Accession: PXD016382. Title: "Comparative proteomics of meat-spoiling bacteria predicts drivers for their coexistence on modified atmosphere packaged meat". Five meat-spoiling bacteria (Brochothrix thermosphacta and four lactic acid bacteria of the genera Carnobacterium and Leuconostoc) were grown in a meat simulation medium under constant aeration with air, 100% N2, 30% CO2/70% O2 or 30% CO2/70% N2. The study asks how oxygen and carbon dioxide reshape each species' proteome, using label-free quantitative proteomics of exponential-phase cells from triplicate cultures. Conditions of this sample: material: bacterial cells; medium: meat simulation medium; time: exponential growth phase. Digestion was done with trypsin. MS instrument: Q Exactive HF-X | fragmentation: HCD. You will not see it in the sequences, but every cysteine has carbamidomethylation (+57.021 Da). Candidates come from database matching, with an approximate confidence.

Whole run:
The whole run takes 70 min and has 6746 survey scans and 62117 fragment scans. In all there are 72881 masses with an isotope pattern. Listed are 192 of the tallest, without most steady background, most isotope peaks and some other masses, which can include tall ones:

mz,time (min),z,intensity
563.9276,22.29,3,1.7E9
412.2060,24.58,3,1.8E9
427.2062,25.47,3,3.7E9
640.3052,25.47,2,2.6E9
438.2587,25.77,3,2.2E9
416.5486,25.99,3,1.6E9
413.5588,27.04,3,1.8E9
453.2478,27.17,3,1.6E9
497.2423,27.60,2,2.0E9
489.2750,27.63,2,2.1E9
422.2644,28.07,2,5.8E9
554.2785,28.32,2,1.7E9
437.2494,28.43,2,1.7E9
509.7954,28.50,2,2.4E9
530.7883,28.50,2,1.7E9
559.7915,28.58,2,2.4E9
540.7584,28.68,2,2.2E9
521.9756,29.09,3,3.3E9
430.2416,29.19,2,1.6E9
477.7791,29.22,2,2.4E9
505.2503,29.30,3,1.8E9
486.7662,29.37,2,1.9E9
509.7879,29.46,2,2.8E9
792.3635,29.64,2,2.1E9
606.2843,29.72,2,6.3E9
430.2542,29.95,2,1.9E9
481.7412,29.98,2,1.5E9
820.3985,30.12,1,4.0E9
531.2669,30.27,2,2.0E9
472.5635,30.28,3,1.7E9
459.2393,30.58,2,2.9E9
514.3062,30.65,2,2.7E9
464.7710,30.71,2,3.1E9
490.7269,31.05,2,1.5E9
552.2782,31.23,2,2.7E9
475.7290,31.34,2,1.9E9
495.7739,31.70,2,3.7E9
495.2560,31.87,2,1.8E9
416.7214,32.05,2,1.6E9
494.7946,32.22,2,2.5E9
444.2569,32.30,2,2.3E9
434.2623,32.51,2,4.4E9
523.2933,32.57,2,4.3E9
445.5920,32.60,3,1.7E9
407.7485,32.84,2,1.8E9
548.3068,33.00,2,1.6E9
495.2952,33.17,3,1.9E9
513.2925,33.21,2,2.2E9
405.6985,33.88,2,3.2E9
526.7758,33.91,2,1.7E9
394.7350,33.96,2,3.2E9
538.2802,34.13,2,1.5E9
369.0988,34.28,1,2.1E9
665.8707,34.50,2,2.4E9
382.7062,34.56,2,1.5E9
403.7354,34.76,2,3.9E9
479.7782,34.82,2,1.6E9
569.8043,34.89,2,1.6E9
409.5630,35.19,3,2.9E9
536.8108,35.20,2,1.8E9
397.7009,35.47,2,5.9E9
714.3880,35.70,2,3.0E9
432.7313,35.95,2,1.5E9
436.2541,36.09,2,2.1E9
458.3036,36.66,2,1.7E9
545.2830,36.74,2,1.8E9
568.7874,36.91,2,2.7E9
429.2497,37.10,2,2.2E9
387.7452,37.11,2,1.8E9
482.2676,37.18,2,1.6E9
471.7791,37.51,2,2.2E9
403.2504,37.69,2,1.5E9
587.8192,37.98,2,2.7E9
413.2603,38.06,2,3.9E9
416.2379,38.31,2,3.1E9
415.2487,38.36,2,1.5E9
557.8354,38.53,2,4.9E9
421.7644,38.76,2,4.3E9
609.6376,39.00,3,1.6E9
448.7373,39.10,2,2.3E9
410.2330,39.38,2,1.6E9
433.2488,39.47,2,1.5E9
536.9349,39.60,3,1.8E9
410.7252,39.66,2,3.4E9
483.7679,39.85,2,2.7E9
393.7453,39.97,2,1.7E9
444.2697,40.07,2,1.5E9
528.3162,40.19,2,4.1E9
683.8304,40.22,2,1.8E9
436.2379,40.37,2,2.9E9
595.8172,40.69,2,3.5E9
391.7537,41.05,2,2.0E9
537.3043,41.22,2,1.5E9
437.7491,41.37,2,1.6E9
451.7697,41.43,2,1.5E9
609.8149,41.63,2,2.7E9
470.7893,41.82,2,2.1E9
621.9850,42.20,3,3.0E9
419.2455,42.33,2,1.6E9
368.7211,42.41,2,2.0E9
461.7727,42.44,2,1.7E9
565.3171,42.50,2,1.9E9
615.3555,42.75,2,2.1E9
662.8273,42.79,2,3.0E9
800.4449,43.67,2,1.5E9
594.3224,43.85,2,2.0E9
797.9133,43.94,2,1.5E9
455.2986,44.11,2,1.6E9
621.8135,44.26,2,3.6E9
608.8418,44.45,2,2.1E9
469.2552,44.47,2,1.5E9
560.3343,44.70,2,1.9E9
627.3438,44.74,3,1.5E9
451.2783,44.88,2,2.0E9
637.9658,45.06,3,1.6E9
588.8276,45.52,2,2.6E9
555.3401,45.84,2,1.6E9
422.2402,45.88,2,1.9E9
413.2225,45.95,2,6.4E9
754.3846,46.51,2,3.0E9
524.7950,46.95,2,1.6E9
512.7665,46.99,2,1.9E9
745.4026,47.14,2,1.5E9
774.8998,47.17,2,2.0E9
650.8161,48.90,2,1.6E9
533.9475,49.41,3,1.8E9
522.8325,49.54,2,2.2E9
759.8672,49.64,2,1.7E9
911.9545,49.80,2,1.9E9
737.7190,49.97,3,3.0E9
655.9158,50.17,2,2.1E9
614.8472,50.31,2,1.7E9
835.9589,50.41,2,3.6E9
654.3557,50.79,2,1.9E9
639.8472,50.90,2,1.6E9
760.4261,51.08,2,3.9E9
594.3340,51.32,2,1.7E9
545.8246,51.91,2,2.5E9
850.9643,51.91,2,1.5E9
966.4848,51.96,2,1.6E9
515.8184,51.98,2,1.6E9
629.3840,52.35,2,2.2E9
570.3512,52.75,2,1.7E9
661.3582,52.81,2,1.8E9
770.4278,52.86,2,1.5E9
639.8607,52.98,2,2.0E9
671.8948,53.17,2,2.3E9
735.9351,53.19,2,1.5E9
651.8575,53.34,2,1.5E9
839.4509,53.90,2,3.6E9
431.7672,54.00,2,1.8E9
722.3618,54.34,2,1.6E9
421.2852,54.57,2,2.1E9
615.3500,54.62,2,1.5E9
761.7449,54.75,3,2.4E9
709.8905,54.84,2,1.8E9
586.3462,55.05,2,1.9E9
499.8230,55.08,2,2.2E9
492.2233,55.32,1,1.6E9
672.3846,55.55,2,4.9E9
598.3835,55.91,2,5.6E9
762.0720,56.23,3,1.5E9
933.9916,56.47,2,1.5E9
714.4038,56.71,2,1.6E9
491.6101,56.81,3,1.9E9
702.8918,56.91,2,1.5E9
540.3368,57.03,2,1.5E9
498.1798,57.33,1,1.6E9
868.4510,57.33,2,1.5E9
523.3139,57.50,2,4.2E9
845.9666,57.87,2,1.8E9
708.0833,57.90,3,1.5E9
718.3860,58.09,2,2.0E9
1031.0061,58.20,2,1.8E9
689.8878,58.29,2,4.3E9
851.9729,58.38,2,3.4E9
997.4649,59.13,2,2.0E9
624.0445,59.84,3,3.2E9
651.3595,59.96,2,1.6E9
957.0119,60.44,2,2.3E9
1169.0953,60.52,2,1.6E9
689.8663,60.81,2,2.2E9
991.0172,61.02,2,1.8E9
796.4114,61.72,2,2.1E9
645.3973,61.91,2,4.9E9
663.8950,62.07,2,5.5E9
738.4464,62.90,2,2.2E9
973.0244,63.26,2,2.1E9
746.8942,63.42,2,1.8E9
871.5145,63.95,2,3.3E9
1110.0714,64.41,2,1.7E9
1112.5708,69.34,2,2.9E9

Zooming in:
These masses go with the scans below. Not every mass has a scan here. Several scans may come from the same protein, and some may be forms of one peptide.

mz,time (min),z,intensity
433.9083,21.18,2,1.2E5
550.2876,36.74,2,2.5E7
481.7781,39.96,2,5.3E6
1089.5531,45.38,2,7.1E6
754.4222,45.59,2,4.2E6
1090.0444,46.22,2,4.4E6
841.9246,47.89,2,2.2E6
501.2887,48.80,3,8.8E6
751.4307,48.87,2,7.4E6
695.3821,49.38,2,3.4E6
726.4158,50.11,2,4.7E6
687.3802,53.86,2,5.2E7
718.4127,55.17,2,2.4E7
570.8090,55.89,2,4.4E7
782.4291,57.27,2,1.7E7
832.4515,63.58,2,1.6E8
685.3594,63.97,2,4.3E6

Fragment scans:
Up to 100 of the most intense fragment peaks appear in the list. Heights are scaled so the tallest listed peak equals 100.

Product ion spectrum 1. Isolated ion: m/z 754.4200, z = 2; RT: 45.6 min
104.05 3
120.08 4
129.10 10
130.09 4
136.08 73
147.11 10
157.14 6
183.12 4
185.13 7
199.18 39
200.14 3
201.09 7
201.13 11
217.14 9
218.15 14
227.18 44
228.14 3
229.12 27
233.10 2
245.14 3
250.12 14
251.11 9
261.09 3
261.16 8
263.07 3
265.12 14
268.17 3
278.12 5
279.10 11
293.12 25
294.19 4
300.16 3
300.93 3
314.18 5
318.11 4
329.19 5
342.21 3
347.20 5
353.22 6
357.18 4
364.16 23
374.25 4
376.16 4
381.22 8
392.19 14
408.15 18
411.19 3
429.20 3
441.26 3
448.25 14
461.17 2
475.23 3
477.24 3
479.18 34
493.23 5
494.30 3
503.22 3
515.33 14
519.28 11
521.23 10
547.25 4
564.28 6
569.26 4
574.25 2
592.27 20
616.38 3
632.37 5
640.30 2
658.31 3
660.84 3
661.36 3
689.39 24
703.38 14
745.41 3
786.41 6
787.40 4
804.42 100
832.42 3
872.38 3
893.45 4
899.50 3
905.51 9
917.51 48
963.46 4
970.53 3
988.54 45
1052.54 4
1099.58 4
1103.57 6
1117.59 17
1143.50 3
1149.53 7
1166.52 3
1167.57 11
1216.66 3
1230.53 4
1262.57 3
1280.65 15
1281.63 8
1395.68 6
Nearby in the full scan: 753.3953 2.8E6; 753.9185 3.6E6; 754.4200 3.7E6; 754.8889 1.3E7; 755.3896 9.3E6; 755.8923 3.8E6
Possible identities:
* ILIDM(ox)TTSTPSLAK as its M+1 isotope, 99%
Protein: Oxidoreductase (CKN69_08000, A0A7Z8G4S7)
What each peak is: b7 = 804.42 | y10-CH4SO = 988.54 | b2 = 227.18 | a2 = 199.18 | y12 = 1280.65 | y2 = 218.15 | y5 = 515.33 | b6 = 703.38 | y11 = 1167.57 | y2-NH3 = 201.13 | y1 = 147.11 | y1-H2O = 129.10 | y9 = 905.51 | b7-H2O = 786.41 | y11-CH4SO = 1103.57 | y1-NH3 = 130.09 | internal IDM(ox) = 376.16 | y10 = 1052.54 | M immonium = 104.05 | y6 = 616.38 | y2-H2O = 200.14 | parent-NH3²⁺ = 745.41 | internal LID = 342.21 | y12-CH4SO = 1216.66

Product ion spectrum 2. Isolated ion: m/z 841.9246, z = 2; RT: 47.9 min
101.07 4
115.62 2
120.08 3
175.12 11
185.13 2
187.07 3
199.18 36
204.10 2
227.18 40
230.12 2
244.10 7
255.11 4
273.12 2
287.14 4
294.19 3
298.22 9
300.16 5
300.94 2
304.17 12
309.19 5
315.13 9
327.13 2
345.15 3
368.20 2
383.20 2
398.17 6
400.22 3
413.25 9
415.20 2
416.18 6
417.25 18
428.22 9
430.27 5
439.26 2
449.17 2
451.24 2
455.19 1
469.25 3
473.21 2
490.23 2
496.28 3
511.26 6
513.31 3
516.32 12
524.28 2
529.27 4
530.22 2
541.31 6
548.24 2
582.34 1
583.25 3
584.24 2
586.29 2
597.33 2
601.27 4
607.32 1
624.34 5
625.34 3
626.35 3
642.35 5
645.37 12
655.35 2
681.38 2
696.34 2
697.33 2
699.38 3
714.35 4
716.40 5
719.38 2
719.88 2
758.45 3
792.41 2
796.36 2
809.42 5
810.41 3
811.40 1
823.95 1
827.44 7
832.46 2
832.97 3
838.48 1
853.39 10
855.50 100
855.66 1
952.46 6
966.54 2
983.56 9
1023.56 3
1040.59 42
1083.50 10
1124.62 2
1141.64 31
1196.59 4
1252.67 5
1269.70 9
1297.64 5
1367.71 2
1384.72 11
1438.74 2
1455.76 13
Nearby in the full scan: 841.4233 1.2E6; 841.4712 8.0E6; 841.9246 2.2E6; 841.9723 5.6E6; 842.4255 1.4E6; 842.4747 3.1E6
Possible identities:
* NGTLTIMVGGNESAYR, 90%
Protein: Oxidoreductase (CKN69_08000, A0A7Z8G4S7)
What each peak is: y1 = 175.12 | y8 = 853.39 | y10 = 1083.50 | y9 = 952.46 | y12 = 1297.64 | y11 = 1196.59 | b3-H2O = 255.11 | b5-H2O = 469.25 | y7 = 796.36 | b3 = 273.12 | b4-H2O = 368.20 | b6-H2O = 582.34
Another precursor seems to contribute: ILADQTGQPIEVIER [z=2] - b2 = 227.18 | b3 = 298.22 | y2 = 304.17 | b4 = 413.25 | y3 = 417.25 | y4 = 516.32 | b5 = 541.31 | b6 = 642.35 | y5 = 645.37 | b7 = 699.38 | y6 = 758.45 | b8 = 827.44 | y7 = 855.50 | y8 = 983.56 | y9 = 1040.59 | y10 = 1141.64 | y11 = 1269.70 | y12 = 1384.72 | y13 = 1455.76

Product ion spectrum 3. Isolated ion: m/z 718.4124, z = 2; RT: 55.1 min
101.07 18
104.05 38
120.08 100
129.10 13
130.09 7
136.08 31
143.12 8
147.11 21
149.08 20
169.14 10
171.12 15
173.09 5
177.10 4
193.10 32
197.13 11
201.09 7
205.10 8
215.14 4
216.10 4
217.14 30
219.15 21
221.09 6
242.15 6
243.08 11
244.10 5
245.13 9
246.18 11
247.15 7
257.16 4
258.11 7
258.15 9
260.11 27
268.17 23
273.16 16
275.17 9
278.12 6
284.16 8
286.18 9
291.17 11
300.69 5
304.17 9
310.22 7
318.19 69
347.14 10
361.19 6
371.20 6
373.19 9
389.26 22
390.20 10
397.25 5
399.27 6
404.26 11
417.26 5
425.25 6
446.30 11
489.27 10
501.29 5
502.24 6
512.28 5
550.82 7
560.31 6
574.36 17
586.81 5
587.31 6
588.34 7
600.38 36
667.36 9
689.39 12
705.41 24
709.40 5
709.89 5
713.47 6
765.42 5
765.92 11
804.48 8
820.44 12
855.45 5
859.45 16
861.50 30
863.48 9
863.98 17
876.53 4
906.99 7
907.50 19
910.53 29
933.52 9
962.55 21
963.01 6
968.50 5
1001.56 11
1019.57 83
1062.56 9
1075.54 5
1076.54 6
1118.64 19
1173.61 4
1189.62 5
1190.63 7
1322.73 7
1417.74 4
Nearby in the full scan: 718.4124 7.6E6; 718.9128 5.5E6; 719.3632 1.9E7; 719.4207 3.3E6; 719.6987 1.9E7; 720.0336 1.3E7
Possible identities:
* IGFVGTGVMGASIVK, 99%
Protein: Oxidoreductase (CKN69_08000, A0A7Z8G4S7)
What each peak is: F immonium = 120.08 | y11 = 1019.57 | b3 = 318.19 | M immonium = 104.05 | y9 = 861.50 | internal MGA = 260.11 | y7 = 705.41 | a4 = 389.26 | y1 = 147.11 | y10 = 962.55 | y12 = 1118.64 | y6 = 574.36 | b2 = 171.12 | y1-H2O = 129.10 | y11-H2O = 1001.56 | y4 = 446.30 | y2 = 246.18 | internal MGAS = 347.14 | internal VGT = 258.15 | internal GFV = 304.17 | y8 = 804.48 | a2 = 143.12 | y1-NH3 = 130.09 | y12-H2O²⁺ = 550.82 | y14 = 1322.73 | internal GFVG = 361.19 | y11-H2O²⁺ = 501.29 | b4 = 417.26 | internal GTG = 216.10
Another precursor seems to contribute: MLQELMTVVDQK [z=2] - b2 = 245.13 | y2 = 275.17 | b3 = 373.19 | y3 = 390.20 | y4 = 489.27 | b4 = 502.24 | y5 = 588.34 | y6 = 689.39 | y7 = 820.44 | y8 = 933.52 | y9 = 1062.56 | y10 = 1190.63

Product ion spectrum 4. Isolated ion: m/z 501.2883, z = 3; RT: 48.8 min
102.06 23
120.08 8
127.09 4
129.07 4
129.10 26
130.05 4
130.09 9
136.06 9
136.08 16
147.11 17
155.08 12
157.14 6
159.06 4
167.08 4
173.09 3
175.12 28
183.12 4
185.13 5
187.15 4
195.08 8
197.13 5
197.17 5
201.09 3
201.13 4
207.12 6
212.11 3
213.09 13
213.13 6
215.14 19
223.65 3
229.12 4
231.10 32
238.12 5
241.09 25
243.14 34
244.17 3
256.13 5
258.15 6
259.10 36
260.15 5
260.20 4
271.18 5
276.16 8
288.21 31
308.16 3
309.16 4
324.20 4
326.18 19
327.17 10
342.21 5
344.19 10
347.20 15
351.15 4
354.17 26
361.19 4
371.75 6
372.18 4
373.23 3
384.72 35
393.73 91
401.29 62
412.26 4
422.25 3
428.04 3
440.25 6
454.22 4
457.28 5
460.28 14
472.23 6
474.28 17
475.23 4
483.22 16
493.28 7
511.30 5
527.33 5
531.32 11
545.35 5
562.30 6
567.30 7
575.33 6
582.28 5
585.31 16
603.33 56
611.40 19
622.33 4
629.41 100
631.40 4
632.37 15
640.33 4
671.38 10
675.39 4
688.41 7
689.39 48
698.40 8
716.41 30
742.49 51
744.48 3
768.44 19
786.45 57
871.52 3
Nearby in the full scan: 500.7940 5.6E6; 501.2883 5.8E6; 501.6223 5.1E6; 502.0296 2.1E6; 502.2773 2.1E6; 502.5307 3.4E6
Possible identities:
* KMTIELPGTALAEK, 99%
Protein: Oxidoreductase (CKN69_08000, A0A7Z8G4S7)
What each peak is: y8²⁺ = 393.73 | y8 = 786.45 | b5 = 603.33 | y7 = 689.39 | y8-H2O²⁺ = 384.72 | b6 = 716.41 | y1-H2O = 129.10 | E immonium = 102.06 | y8-H2O = 768.44 | internal TIE-H2O = 326.18 | b4 = 474.28 | y1 = 147.11 | b5-H2O = 585.31 | y6 = 632.37 | y3 = 347.20 | y4 = 460.28 | y5 = 531.32 | y7-H2O = 671.38 | internal PGTA = 327.17 | internal TIE = 344.19 | y1-NH3 = 130.09 | y2 = 276.16 | b6-H2O = 698.40 | a6 = 688.41 | y2-H2O = 258.15 | internal PGTAL = 440.25 | a5 = 575.33 | internal PGT = 256.13 | internal PGTALA = 511.30 | internal PGT-H2O = 238.12 | internal TIEL = 457.28 | b2 = 260.15 | internal MTIE = 475.23 | b3 = 361.19

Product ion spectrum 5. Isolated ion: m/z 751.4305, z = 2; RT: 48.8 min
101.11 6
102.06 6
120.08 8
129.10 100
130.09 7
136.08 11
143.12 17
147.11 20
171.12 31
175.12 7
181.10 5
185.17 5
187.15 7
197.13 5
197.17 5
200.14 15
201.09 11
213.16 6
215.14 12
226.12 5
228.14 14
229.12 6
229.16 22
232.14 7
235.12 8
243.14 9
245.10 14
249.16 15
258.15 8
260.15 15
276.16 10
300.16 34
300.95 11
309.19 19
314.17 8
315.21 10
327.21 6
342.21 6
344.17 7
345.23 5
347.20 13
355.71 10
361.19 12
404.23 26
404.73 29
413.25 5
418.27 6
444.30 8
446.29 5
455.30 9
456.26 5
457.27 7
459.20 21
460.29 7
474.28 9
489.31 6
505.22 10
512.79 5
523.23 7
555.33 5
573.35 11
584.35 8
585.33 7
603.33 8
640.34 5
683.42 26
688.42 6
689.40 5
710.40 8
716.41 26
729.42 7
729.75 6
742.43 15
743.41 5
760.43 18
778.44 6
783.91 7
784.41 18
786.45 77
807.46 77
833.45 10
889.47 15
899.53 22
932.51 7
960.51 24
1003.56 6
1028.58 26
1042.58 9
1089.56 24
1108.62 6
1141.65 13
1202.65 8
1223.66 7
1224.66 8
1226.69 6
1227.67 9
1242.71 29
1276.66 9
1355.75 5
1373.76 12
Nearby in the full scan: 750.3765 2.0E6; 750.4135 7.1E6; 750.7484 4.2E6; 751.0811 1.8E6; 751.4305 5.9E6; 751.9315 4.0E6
Same neutral mass as scan 4, at another charge and at about the same time. The peaks in common include scan 4's b5, b6, y1, y2, y3, y4, y7 and y8.
Possible identities:
* KMTIELPGTALAEK, 99%
Protein: Oxidoreductase (CKN69_08000, A0A7Z8G4S7)
What each peak is: y1-H2O = 129.10 | y8 = 786.45 | y12 = 1242.71 | y10 = 1028.58 | b6 = 716.41 | y9 = 899.53 | y1 = 147.11 | b2 = 260.15 | parent-H2O²⁺ = 742.43 | y3 = 347.20 | y11 = 1141.65 | y13 = 1373.76 | b3 = 361.19 | y2 = 276.16 | b10 = 1042.58 | b4 = 474.28 | b5 = 603.33 | internal LAE = 314.17 | y2-H2O = 258.15 | b3-NH3 = 344.17 | y4 = 460.29 | y1-NH3 = 130.09 | internal TIEL = 457.27 | a6 = 688.42 | a1 = 101.11 | E immonium = 102.06 | b12 = 1226.69 | b10-H2O²⁺ = 512.79 | y7 = 689.40 | a4 = 446.29 | b13 = 1355.75
Another precursor seems to contribute: KNLVEVPM(ox)VDSTIPHEVIGR [z=3] - y1 = 175.12 | y2 = 232.14 | y3 = 345.23 | y4 = 444.30 | b4 = 455.30 | y5 = 573.35 | b5 = 584.35 | b6 = 683.42 | y6 = 710.40 | y7 = 807.46

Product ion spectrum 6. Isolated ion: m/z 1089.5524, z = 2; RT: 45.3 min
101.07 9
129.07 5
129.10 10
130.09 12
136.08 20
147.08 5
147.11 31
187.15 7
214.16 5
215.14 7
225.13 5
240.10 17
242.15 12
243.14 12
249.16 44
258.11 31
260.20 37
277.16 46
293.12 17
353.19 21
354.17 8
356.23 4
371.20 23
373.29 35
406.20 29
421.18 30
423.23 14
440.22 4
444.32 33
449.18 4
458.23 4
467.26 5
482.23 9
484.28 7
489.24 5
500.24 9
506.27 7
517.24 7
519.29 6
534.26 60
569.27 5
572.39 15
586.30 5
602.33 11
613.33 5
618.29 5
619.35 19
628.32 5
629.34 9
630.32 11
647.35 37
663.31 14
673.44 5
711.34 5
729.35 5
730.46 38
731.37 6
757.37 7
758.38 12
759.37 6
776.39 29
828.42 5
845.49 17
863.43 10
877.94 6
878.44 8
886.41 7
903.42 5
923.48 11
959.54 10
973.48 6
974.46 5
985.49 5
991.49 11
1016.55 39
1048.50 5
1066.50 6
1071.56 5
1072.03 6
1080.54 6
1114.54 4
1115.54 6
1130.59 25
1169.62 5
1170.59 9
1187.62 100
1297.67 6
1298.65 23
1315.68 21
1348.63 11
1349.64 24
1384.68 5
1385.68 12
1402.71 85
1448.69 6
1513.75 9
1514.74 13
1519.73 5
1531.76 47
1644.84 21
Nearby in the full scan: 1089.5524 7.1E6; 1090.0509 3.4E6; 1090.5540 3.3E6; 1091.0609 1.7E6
Possible identities:
* LYEQLESQGNGNDGTQALIK, 99%
Protein: Oxidoreductase (CKN69_08000, A0A7Z8G4S7)
What each peak is: y12 = 1187.62 | y14 = 1402.71 | b4 = 534.26 | y15 = 1531.76 | b2 = 277.16 | a2 = 249.16 | y10 = 1016.55 | y7 = 730.46 | y2 = 260.20 | b5 = 647.35 | y3 = 373.29 | y4 = 444.32 | internal EQ = 258.11 | y1 = 147.11 | internal YEQ = 421.18 | b3 = 406.20 | b6 = 776.39 | y11 = 1130.59 | y13-NH3 = 1298.65 | internal EQL = 371.20 | internal EQL-H2O = 353.19 | y13 = 1315.68 | y16 = 1644.84 | Y immonium = 136.08 | a5 = 619.35 | internal EQ-H2O = 240.10 | internal YE = 293.12 | y8 = 845.49 | y5 = 572.39 | y15-NH3 = 1514.74 | y14-NH3 = 1385.68 | internal LE = 243.14 | internal QL = 242.15 | y1-NH3 = 130.09 | b6-H2O = 758.38 | b5-NH3 = 630.32 | b8 = 991.49 | y1-H2O = 129.10 | b7 = 863.43 | y12-NH3 = 1170.59 | y15-H2O = 1513.75 | Q immonium = 101.07 | internal EQLE = 500.24 | b5-H2O = 629.34 | y17-NH3²⁺ = 878.44 | a4 = 506.27 | internal LE-CO = 215.14 | b4-NH3 = 517.24 | b8-H2O = 973.48 | b6-NH3 = 759.37 | y13-H2O = 1297.67 | y12-H2O = 1169.62 | b8-NH3 = 974.46 | y6 = 673.44 | internal QL-CO = 214.16 | internal LE-H2O = 225.13 | internal QLES = 458.23

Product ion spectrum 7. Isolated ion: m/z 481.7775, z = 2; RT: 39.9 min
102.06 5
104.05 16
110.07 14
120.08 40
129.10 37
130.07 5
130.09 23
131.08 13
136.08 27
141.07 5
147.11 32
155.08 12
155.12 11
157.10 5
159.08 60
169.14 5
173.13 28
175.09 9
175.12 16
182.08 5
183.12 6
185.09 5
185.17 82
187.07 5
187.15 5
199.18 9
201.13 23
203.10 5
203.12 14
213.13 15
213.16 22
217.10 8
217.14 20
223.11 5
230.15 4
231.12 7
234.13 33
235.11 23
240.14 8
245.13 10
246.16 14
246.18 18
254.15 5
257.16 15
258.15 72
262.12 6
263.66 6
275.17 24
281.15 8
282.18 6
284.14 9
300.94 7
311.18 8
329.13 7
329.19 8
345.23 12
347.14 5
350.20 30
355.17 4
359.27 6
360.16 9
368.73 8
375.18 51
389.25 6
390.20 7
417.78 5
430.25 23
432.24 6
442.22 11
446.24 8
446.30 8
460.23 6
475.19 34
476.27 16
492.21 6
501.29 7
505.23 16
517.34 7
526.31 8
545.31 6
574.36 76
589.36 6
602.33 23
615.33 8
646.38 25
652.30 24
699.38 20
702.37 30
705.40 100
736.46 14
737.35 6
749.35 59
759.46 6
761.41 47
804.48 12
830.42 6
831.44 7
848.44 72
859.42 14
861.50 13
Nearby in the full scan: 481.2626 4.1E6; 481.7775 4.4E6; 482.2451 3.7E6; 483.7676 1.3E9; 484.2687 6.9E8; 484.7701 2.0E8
Relative to scan 3, this peptide measures about 473.27 Da lighter. Recurring here: that scan's y1, y2, y4, y6, y7, y8 and y9.
Possible identities:
* TGVMGASIVK, 99%
Protein: Oxidoreductase (CKN69_08000, A0A7Z8G4S7)
What each peak is: y7 = 705.40 | y6 = 574.36 | b3 = 258.15 | b2 = 159.08 | y1-H2O = 129.10 | y1 = 147.11 | y1-NH3 = 130.09 | y2 = 246.18 | M immonium = 104.05 | a2 = 131.08 | y9 = 861.50 | y8 = 804.48 | internal GASI = 329.19 | y4 = 446.30 | b3-H2O = 240.14 | y5 = 517.34 | y3 = 359.27 | internal MGAS = 347.14 | b2-H2O = 141.07 | a3 = 230.15

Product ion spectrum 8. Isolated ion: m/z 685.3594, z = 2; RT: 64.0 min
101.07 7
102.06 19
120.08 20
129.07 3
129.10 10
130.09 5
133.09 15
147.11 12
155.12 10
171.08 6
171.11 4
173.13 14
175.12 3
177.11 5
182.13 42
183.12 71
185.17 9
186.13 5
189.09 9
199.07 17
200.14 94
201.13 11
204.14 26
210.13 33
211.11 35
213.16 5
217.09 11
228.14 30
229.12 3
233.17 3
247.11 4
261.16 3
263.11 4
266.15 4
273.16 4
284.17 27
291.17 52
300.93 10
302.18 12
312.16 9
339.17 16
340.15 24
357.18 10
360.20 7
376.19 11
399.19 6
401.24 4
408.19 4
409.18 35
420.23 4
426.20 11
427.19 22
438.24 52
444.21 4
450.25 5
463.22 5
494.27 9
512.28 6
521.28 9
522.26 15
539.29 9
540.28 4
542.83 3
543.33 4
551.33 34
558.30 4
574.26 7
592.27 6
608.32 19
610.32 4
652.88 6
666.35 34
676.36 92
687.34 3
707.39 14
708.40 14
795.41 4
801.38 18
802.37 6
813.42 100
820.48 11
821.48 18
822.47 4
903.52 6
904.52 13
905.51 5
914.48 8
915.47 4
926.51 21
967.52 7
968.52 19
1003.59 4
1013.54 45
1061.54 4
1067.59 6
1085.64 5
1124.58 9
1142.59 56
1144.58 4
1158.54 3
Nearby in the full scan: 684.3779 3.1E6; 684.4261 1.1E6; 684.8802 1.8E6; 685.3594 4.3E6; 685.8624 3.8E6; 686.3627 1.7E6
Possible identities:
* QVESIFDIFSGK, 90%
Protein: Oxidoreductase (CKN69_08000, A0A7Z8G4S7)
What each peak is: y7 = 813.42 | a2 = 200.14 | parent-H2O²⁺ = 676.36 | internal SI-H2O = 183.12 | y10 = 1142.59 | y4 = 438.24 | y3 = 291.17 | y9 = 1013.54 | b2-NH3 = 211.11 | y6 = 666.35 | y5 = 551.33 | b2-H2O = 210.13 | b2 = 228.14 | y2 = 204.14 | b3-NH3 = 340.15 | b4-NH3 = 427.19 | y8 = 926.51 | F immonium = 120.08 | E immonium = 102.06 | b7-H2O = 801.38 | internal ES-H2O = 199.07 | b3-H2O = 339.17 | internal SI-CO = 173.13 | y1 = 147.11 | b4-H2O = 426.20 | internal IFD = 376.19 | internal SI = 201.13 | internal ES = 217.09 | y1-H2O = 129.10 | b3 = 357.18 | y10-H2O = 1124.58 | b5-H2O = 539.29 | b8-H2O = 914.48 | a1 = 101.07 | b7-NH3 = 802.37 | internal SIFD = 463.22 | y2-H2O = 186.13 | y1-NH3 = 130.09 | b5-NH3 = 540.28 | b4 = 444.21 | b9-H2O = 1061.54 | y3-H2O = 273.16 | y4-H2O = 420.23 | y7-H2O = 795.41 | internal FD = 263.11 | internal VE = 229.12 | b6-NH3 = 687.34 | internal IF = 261.16 | internal IF-CO = 233.17
Another precursor seems to contribute: STLVM(ox)LVSAFAGR [z=2] - y1 = 175.12 | b2 = 189.09 | b3 = 302.18 | b4 = 401.24 | y4 = 450.25 | y6 = 608.32 | y7 = 707.39 | y8 = 820.48 | y9 = 967.52

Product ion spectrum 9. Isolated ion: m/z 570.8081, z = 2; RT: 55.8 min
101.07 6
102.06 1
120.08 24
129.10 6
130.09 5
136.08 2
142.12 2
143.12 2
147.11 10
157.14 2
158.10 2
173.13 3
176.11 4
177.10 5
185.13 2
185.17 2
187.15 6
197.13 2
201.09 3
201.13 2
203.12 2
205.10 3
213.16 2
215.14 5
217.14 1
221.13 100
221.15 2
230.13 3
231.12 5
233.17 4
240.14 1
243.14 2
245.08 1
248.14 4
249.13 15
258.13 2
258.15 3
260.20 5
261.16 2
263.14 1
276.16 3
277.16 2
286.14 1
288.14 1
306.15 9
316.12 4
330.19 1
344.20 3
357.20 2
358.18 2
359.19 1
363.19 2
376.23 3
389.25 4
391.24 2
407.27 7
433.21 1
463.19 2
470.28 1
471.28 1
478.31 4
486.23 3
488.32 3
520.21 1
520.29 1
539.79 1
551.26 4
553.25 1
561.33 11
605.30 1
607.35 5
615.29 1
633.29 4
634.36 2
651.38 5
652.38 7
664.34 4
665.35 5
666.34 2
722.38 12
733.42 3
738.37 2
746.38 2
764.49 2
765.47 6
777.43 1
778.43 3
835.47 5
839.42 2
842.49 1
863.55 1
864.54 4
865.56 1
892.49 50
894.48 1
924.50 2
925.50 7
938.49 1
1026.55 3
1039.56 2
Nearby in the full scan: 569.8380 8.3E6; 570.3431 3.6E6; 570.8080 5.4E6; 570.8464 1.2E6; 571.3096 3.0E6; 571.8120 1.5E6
Possible identities:
* TFGLDEAFLK, 99%
Protein: DUF1304 domain-containing protein (MX635_00335, A0AAW8R963)
What each peak is: a2 = 221.13 | y8 = 892.49 | F immonium = 120.08 | b2 = 249.13 | y6 = 722.38 | y1 = 147.11 | b3 = 306.15 | y3 = 407.27 | y1-H2O = 129.10 | b2-H2O = 231.12 | y5 = 607.35 | y7 = 835.47 | y1-NH3 = 130.09 | y2 = 260.20 | internal FG-CO = 177.10 | y4 = 478.31 | internal DEA = 316.12 | internal FL-CO = 233.17 | internal FG = 205.10 | internal EA = 201.09 | y9 = 1039.56 | internal FL = 261.16 | internal DEAF = 463.19 | E immonium = 102.06 | b3-H2O = 288.14 | y9²⁺ = 520.29 | internal FGLD = 433.21 | internal GLD = 286.14 | internal DE = 245.08
Another precursor seems to contribute: ITFILGMTDK [z=2] - b2 = 215.14 | y5 = 551.26 | y6 = 664.34 | y7 = 777.43 | y8 = 924.50

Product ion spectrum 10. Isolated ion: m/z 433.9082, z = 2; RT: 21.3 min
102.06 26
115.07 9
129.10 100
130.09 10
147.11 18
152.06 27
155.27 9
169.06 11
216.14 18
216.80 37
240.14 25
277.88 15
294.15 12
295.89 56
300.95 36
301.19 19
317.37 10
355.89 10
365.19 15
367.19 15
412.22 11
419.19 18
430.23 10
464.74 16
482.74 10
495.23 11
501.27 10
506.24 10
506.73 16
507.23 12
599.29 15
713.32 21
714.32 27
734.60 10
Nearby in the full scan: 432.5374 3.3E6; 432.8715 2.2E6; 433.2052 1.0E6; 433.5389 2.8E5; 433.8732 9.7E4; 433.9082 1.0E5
Possible identities: no peptide assigned

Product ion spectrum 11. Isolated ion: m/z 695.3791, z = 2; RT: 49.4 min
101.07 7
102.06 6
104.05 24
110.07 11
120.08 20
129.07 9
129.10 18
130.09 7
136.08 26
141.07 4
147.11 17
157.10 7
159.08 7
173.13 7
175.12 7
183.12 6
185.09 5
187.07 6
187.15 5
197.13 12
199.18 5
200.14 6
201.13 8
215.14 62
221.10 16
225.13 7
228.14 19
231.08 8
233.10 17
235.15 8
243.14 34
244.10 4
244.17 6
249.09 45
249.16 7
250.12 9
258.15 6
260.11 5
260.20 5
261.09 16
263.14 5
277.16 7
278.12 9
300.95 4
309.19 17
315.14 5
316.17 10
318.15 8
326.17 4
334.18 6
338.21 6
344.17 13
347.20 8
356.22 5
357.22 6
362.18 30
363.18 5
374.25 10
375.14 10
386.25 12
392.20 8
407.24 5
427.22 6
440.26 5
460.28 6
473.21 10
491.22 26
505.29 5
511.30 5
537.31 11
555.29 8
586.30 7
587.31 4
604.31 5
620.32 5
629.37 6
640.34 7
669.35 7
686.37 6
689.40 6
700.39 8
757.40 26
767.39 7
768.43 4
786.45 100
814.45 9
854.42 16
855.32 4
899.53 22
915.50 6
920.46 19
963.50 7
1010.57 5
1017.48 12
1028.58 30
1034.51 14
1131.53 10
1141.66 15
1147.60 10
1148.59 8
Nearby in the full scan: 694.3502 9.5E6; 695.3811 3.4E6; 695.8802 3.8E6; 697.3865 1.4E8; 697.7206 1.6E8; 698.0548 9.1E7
Against scan 4, this peptide measures about 112.10 Da lighter. Shared peaks include scan 4's y1, y3, y4, y7 and y8. Moved by the same mass: scan 4's b3 to 249.09 (b2 here), b4 to 362.18 (b3 here), b5 to 491.22 (b4 here), b6 to 604.31 (b5 here).
Possible identities:
* M(ox)TIELPGTALAEK, 99%
Protein: Oxidoreductase (CKN69_08000, A0A7Z8G4S7)
What each peak is: y8 = 786.45 | b2 = 249.09 | b3 = 362.18 | y10 = 1028.58 | b4 = 491.22 | M immonium = 104.05 | y9 = 899.53 | y1-H2O = 129.10 | y1 = 147.11 | a2 = 221.10 | y11 = 1141.66 | b3-H2O = 344.17 | b4-H2O = 473.21 | b2-H2O = 231.08 | y3 = 347.20 | y1-NH3 = 130.09 | b5-H2O = 586.30 | y4 = 460.28 | a3 = 334.18 | y7 = 689.40 | E immonium = 102.06 | b4-CH4SO = 427.22 | parent-H2O²⁺ = 686.37 | internal IEL-H2O = 338.21 | y2-H2O = 258.15 | internal TALA = 357.22 | b2-CH4SO = 185.09 | b5 = 604.31 | y10-H2O = 1010.57 | internal PGTALA = 511.30 | internal IEL = 356.22 | internal PGTAL = 440.26 | y8-H2O = 768.43
Another precursor seems to contribute: MENYSFDINMK [z=2] - b2 = 261.09 | b3 = 375.14 | y3 = 392.20 | y4 = 505.29 | y5 = 620.32 | y6 = 767.39 | y7 = 854.42 | y8 = 1017.48 | y9 = 1131.53

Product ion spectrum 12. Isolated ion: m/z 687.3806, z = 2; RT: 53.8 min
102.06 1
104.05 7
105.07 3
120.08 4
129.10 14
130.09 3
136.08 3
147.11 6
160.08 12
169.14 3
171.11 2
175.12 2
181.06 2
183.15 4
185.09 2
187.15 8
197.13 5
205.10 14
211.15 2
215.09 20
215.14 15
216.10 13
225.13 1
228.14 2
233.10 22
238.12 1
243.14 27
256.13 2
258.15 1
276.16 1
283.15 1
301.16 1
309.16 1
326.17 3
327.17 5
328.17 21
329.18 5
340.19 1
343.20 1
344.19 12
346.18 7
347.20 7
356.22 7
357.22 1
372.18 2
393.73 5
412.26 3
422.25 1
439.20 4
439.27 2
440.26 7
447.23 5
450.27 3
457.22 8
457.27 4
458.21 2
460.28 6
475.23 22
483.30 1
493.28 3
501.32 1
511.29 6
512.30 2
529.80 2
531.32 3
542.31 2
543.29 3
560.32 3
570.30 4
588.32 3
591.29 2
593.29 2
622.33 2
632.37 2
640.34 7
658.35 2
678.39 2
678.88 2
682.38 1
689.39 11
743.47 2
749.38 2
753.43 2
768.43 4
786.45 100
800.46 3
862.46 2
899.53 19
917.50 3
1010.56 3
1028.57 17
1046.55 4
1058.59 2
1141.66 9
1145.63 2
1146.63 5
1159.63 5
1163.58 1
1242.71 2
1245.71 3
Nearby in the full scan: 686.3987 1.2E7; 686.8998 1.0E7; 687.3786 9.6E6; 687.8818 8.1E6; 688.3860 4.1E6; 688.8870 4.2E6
Compared with scan 11, this peptide measures about 16.00 Da lighter. Shared peaks include that scan's y1, y3, y4, y7, y8, y9, y10 and y11. Moved by the same mass: that scan's b2 to 233.10, b3 to 346.18, b4 to 475.23, b5 to 588.32.
Possible identities:
* MTIELPGTALAEK, 99%
Protein: Oxidoreductase (CKN69_08000, A0A7Z8G4S7)
What each peak is: y8 = 786.45 | internal IE = 243.14 | b4 = 475.23 | b2 = 233.10 | b3-H2O = 328.17 | b2-H2O = 215.09 | y9 = 899.53 | y10 = 1028.57 | internal TI = 215.14 | a2 = 205.10 | y1-H2O = 129.10 | internal TIE = 344.19 | y7 = 689.39 | y11 = 1141.66 | b4-H2O = 457.22 | internal TI-CO = 187.15 | b3 = 346.18 | M immonium = 104.05 | internal IEL = 356.22 | y3 = 347.20 | internal PGTALA = 511.29 | y1 = 147.11 | y4 = 460.28 | y8²⁺ = 393.73 | internal PGTA = 327.17 | internal TI-H2O = 197.13 | a4 = 447.23 | internal LP-CO = 183.15 | y8-H2O = 768.43 | internal TIEL = 457.27 | b5-H2O = 570.30 | y5 = 531.32 | y10-H2O = 1010.56 | y9²⁺ = 450.27 | y1-NH3 = 130.09 | b5 = 588.32 | a5 = 560.32 | internal LP = 211.15 | y12 = 1242.71 | y6 = 632.37 | internal PGT = 256.13 | internal IE-H2O = 225.13 | internal ELP = 340.19 | y2-H2O = 258.15 | internal GTAL = 343.20 | internal PGT-H2O = 238.12 | E immonium = 102.06 | y2 = 276.16 | internal TALA = 357.22

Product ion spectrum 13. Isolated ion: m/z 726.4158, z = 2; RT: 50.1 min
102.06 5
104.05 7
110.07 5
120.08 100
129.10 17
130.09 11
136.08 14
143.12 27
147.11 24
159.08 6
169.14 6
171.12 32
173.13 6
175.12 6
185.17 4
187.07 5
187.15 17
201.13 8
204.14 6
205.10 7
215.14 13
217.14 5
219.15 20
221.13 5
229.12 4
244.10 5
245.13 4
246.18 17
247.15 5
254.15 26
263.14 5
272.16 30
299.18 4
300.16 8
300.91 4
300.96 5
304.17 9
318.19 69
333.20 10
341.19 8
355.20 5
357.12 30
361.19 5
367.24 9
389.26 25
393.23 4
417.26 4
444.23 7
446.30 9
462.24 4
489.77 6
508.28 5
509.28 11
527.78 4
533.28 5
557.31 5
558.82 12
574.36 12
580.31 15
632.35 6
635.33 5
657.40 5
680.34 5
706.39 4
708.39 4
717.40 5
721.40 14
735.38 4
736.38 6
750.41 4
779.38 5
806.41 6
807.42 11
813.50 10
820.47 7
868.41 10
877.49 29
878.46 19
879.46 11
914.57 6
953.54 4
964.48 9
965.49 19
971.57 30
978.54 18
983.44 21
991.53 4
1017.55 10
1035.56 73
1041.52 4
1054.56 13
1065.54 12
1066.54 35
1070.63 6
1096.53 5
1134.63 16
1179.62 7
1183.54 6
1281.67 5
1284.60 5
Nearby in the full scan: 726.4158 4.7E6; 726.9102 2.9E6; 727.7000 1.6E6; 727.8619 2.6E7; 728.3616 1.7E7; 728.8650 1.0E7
Against scan 3, the neutral mass is about 16.01 Da heavier. Recurring here: that scan's b2, b3, b4, y1, y2, y4 and y6. Moved by the same mass: that scan's y7 to 721.40, y8 to 820.47, y9 to 877.49, y10 to 978.54, y11 to 1035.56.
Possible identities:
* IGFVGTGVM(ox)GASIVK, 90%
Protein: Oxidoreductase (CKN69_08000, A0A7Z8G4S7)
What each peak is: F immonium = 120.08 | y11 = 1035.56 | b3 = 318.19 | b2 = 171.12 | y11-CH4SO = 971.57 | y9 = 877.49 | a2 = 143.12 | a4 = 389.26 | y1 = 147.11 | internal FV-CO = 219.15 | y10 = 978.54 | y1-H2O = 129.10 | y2 = 246.18 | y12 = 1134.63 | y7 = 721.40 | y12-H2O²⁺ = 558.82 | y6 = 574.36 | y11-H2O²⁺ = 509.28 | y1-NH3 = 130.09 | y9-CH4SO = 813.50 | y11-H2O = 1017.55 | y4 = 446.30 | internal GFV = 304.17 | internal SI = 201.13 | internal GF = 205.10 | y8 = 820.47 | M immonium = 104.05 | internal GT = 159.08 | y12-CH4SO = 1070.63 | b7 = 632.35 | internal SI-CO = 173.13 | y10²⁺ = 489.77 | internal GFVG = 361.19 | parent-H2O²⁺ = 717.40 | b6-H2O = 557.31 | y7-CH4SO = 657.40 | internal FV = 247.15 | b4 = 417.26
Another precursor seems to contribute: GITITSAATTAEWK [z=2] - b3 = 272.16 | y2 = 333.20 | y3 = 462.24 | y4 = 533.28 | y6 = 735.38 | y7 = 806.41 | y9 = 964.48 | y10 = 1065.54

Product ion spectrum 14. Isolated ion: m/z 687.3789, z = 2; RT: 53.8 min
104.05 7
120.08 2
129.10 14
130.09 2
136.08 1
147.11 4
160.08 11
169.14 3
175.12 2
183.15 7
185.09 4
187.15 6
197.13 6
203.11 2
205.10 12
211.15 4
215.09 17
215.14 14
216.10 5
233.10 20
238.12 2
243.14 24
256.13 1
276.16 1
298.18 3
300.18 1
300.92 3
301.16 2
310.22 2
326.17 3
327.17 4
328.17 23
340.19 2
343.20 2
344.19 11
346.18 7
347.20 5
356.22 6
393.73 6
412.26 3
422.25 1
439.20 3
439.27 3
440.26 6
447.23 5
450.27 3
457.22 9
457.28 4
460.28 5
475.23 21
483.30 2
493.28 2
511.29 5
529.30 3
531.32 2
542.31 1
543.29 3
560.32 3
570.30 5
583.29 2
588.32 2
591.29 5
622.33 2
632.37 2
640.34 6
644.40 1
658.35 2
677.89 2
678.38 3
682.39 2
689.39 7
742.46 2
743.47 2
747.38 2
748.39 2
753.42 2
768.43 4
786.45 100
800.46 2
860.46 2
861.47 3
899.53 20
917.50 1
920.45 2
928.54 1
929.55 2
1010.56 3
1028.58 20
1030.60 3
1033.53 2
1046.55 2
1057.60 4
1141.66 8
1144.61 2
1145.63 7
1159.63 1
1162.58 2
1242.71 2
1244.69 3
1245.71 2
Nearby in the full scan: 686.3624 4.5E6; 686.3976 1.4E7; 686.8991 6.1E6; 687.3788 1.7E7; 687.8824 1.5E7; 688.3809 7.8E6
The same precursor as scan 12 and at about the same time. Shared peaks include scan 12's y7, y8, y8²⁺, y9, y9²⁺, y10, y11 and y12.
Possible identities:
* MTIELPGTALAEK, 99%
Protein: Oxidoreductase (CKN69_08000, A0A7Z8G4S7)
What each peak is: y8 = 786.45 | internal IE = 243.14 | b3-H2O = 328.17 | b4 = 475.23 | y9 = 899.53 | b2 = 233.10 | y10 = 1028.58 | b2-H2O = 215.09 | y1-H2O = 129.10 | internal TI = 215.14 | a2 = 205.10 | internal TIE = 344.19 | b4-H2O = 457.22 | y11 = 1141.66 | M immonium = 104.05 | y7 = 689.39 | internal LP-CO = 183.15 | b3 = 346.18 | internal TI-H2O = 197.13 | internal IEL = 356.22 | internal PGTAL = 440.26 | y8²⁺ = 393.73 | internal TI-CO = 187.15 | a4 = 447.23 | internal PGTALA = 511.29 | y3 = 347.20 | b5-H2O = 570.30 | y4 = 460.28 | y1 = 147.11 | y8-H2O = 768.43 | internal TIEL = 457.28 | internal LP = 211.15 | internal PGTA = 327.17 | y9²⁺ = 450.27 | y10-H2O = 1010.56 | a5 = 560.32 | internal TIE-H2O = 326.17 | internal ELP = 340.19 | y5 = 531.32 | y6 = 632.37 | y12 = 1242.71 | b5 = 588.32 | y1-NH3 = 130.09 | internal GTAL = 343.20 | internal PGT-H2O = 238.12 | internal PGT = 256.13 | y2 = 276.16

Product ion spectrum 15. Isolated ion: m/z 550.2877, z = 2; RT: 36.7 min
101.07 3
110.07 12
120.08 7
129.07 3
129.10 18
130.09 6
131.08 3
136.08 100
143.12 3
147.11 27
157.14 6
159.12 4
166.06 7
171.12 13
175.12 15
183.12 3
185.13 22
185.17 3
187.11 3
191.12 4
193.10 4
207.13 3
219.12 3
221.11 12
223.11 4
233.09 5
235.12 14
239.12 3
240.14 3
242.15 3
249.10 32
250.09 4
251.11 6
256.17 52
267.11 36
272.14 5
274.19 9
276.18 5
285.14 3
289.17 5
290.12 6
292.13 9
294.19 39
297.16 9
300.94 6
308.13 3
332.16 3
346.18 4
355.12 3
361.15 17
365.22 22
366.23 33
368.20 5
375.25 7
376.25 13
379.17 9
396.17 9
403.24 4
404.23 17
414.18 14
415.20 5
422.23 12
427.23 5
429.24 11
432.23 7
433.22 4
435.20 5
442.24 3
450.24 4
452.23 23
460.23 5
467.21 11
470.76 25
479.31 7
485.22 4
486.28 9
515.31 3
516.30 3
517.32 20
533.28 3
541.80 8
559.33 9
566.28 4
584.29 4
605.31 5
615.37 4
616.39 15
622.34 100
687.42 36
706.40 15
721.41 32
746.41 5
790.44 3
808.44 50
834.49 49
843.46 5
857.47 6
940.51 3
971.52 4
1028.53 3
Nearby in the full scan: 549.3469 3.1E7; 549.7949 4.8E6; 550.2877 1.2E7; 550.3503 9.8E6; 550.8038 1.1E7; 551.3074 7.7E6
Possible identities:
* AGYSVAVYNR, 99%
Protein: Oxidoreductase (CKN69_08000, A0A7Z8G4S7)
What each peak is: Y immonium = 136.08 | y5 = 622.34 | y7 = 808.44 | y6 = 721.41 | y3 = 452.23 | b4-H2O = 361.15 | y1 = 175.12 | b3 = 292.13 | b4 = 379.17 | internal GYS-H2O = 290.12 | y5-NH3 = 605.31 | y3-NH3 = 435.20 | b5-H2O = 460.23 | y2 = 289.17 | y2-NH3 = 272.14 | b2 = 129.07 | internal GYS = 308.13 | y9 = 1028.53 | a2 = 101.07 | y7-H2O = 790.44
Another precursor seems to contribute: CGHMVLMPR [z=2] - b3 = 355.12 | y4 = 516.30 | y5 = 615.37 | y6 = 746.41

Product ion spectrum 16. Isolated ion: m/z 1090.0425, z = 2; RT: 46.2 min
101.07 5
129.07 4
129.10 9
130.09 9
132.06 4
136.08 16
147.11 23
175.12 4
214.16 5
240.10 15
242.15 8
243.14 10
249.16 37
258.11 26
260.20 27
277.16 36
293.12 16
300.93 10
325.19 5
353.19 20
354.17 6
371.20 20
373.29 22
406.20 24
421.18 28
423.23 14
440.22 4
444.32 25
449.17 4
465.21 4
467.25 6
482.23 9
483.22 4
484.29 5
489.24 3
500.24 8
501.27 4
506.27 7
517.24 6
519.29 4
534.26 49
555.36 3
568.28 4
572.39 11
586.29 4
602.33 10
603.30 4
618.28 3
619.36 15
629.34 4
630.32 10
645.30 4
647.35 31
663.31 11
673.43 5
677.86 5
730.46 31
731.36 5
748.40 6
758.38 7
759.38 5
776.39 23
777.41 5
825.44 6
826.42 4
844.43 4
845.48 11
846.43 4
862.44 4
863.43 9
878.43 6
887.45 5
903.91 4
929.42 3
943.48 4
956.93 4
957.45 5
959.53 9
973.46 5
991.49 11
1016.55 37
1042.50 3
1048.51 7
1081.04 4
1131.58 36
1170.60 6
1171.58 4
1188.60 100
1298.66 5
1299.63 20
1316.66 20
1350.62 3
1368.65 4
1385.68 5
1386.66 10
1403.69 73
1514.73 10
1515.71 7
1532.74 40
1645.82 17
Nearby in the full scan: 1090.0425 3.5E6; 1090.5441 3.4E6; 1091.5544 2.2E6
Relative to scan 6, the neutral mass is about 0.98 Da heavier. Recurring here: that scan's y2, y3, y4, y5, y6, y7, y8 and y10. Shifted by that mass: scan 6's y11 to 1131.58, y12 to 1188.60, y13 to 1316.66, y14 to 1403.69, y15 to 1532.74.
Possible identities:
* LYEQLESQGN(deam)GNDGTQALIK, 99%
Protein: Oxidoreductase (CKN69_08000, A0A7Z8G4S7)
What each peak is: y12 = 1188.60 | y14 = 1403.69 | b4 = 534.26 | y15 = 1532.74 | a2 = 249.16 | y10 = 1016.55 | b2 = 277.16 | y11 = 1131.58 | y7 = 730.46 | b5 = 647.35 | internal YEQ = 421.18 | y2 = 260.20 | internal EQ = 258.11 | y4 = 444.32 | b3 = 406.20 | b6 = 776.39 | y1 = 147.11 | y3 = 373.29 | y13 = 1316.66 | internal EQL = 371.20 | y13-NH3 = 1299.63 | internal EQL-H2O = 353.19 | y16 = 1645.82 | Y immonium = 136.08 | internal YE = 293.12 | a5 = 619.36 | internal EQ-H2O = 240.10 | y8 = 845.48 | y5 = 572.39 | b8 = 991.49 | internal LE = 243.14 | b5-NH3 = 630.32 | y14-NH3 = 1386.66 | y15-H2O = 1514.73 | y9 = 959.53 | y1-H2O = 129.10 | y1-NH3 = 130.09 | b7 = 863.43 | internal QL = 242.15 | internal EQLE = 500.24 | b9 = 1048.51 | y15-NH3 = 1515.71 | a4 = 506.27 | b6-H2O = 758.38 | y17-H2O²⁺ = 878.43 | b4-NH3 = 517.24 | y12-H2O = 1170.60 | a6 = 748.40 | y6 = 673.43 | internal QL-CO = 214.16 | y14-H2O = 1385.68 | Q immonium = 101.07 | y17²⁺ = 887.45 | y13-H2O = 1298.66 | y12-NH3²⁺ = 586.29 | y12-NH3 = 1171.58 | b5-H2O = 629.34 | parent-H2O²⁺ = 1081.04 | y5-NH3 = 555.36

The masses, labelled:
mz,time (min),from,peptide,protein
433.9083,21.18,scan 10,not assigned,-
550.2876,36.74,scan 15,AGYSVAVYNR,Oxidoreductase (A0A7Z8G4S7)
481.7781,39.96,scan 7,TGVMGASIVK,Oxidoreductase (A0A7Z8G4S7)
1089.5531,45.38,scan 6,LYEQLESQGNGNDGTQALIK,Oxidoreductase (A0A7Z8G4S7)
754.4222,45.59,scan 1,ILIDM(ox)TTSTPSLAK as its M+1 isotope,Oxidoreductase (A0A7Z8G4S7)
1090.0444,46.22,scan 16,LYEQLESQGN(deam)GNDGTQALIK,Oxidoreductase (A0A7Z8G4S7)
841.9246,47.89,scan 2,NGTLTIMVGGNESAYR,Oxidoreductase (A0A7Z8G4S7)
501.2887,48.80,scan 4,KMTIELPGTALAEK,Oxidoreductase (A0A7Z8G4S7)
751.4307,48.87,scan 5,KMTIELPGTALAEK,Oxidoreductase (A0A7Z8G4S7)
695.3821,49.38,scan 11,M(ox)TIELPGTALAEK,Oxidoreductase (A0A7Z8G4S7)
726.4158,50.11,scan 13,IGFVGTGVM(ox)GASIVK,Oxidoreductase (A0A7Z8G4S7)
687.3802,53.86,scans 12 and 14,MTIELPGTALAEK,Oxidoreductase (A0A7Z8G4S7)
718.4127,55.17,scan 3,IGFVGTGVMGASIVK,Oxidoreductase (A0A7Z8G4S7)
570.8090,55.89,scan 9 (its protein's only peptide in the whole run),TFGLDEAFLK,DUF1304 domain-containing protein (A0AAW8R963) (rests on one peptide)
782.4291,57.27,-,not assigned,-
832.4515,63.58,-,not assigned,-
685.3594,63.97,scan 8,QVESIFDIFSGK,Oxidoreductase (A0A7Z8G4S7)

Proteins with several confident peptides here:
- Scans 1, 2, 3, 4, 5, 6, 7, 8, 11, 12, 13, 14, 15 and 16: 9 peptides of Oxidoreductase (CKN69_08000, A0A7Z8G4S7). These scans cover residues 4-18, 23-32, 90-103, 130-157 and 250-283 of its 295 residues.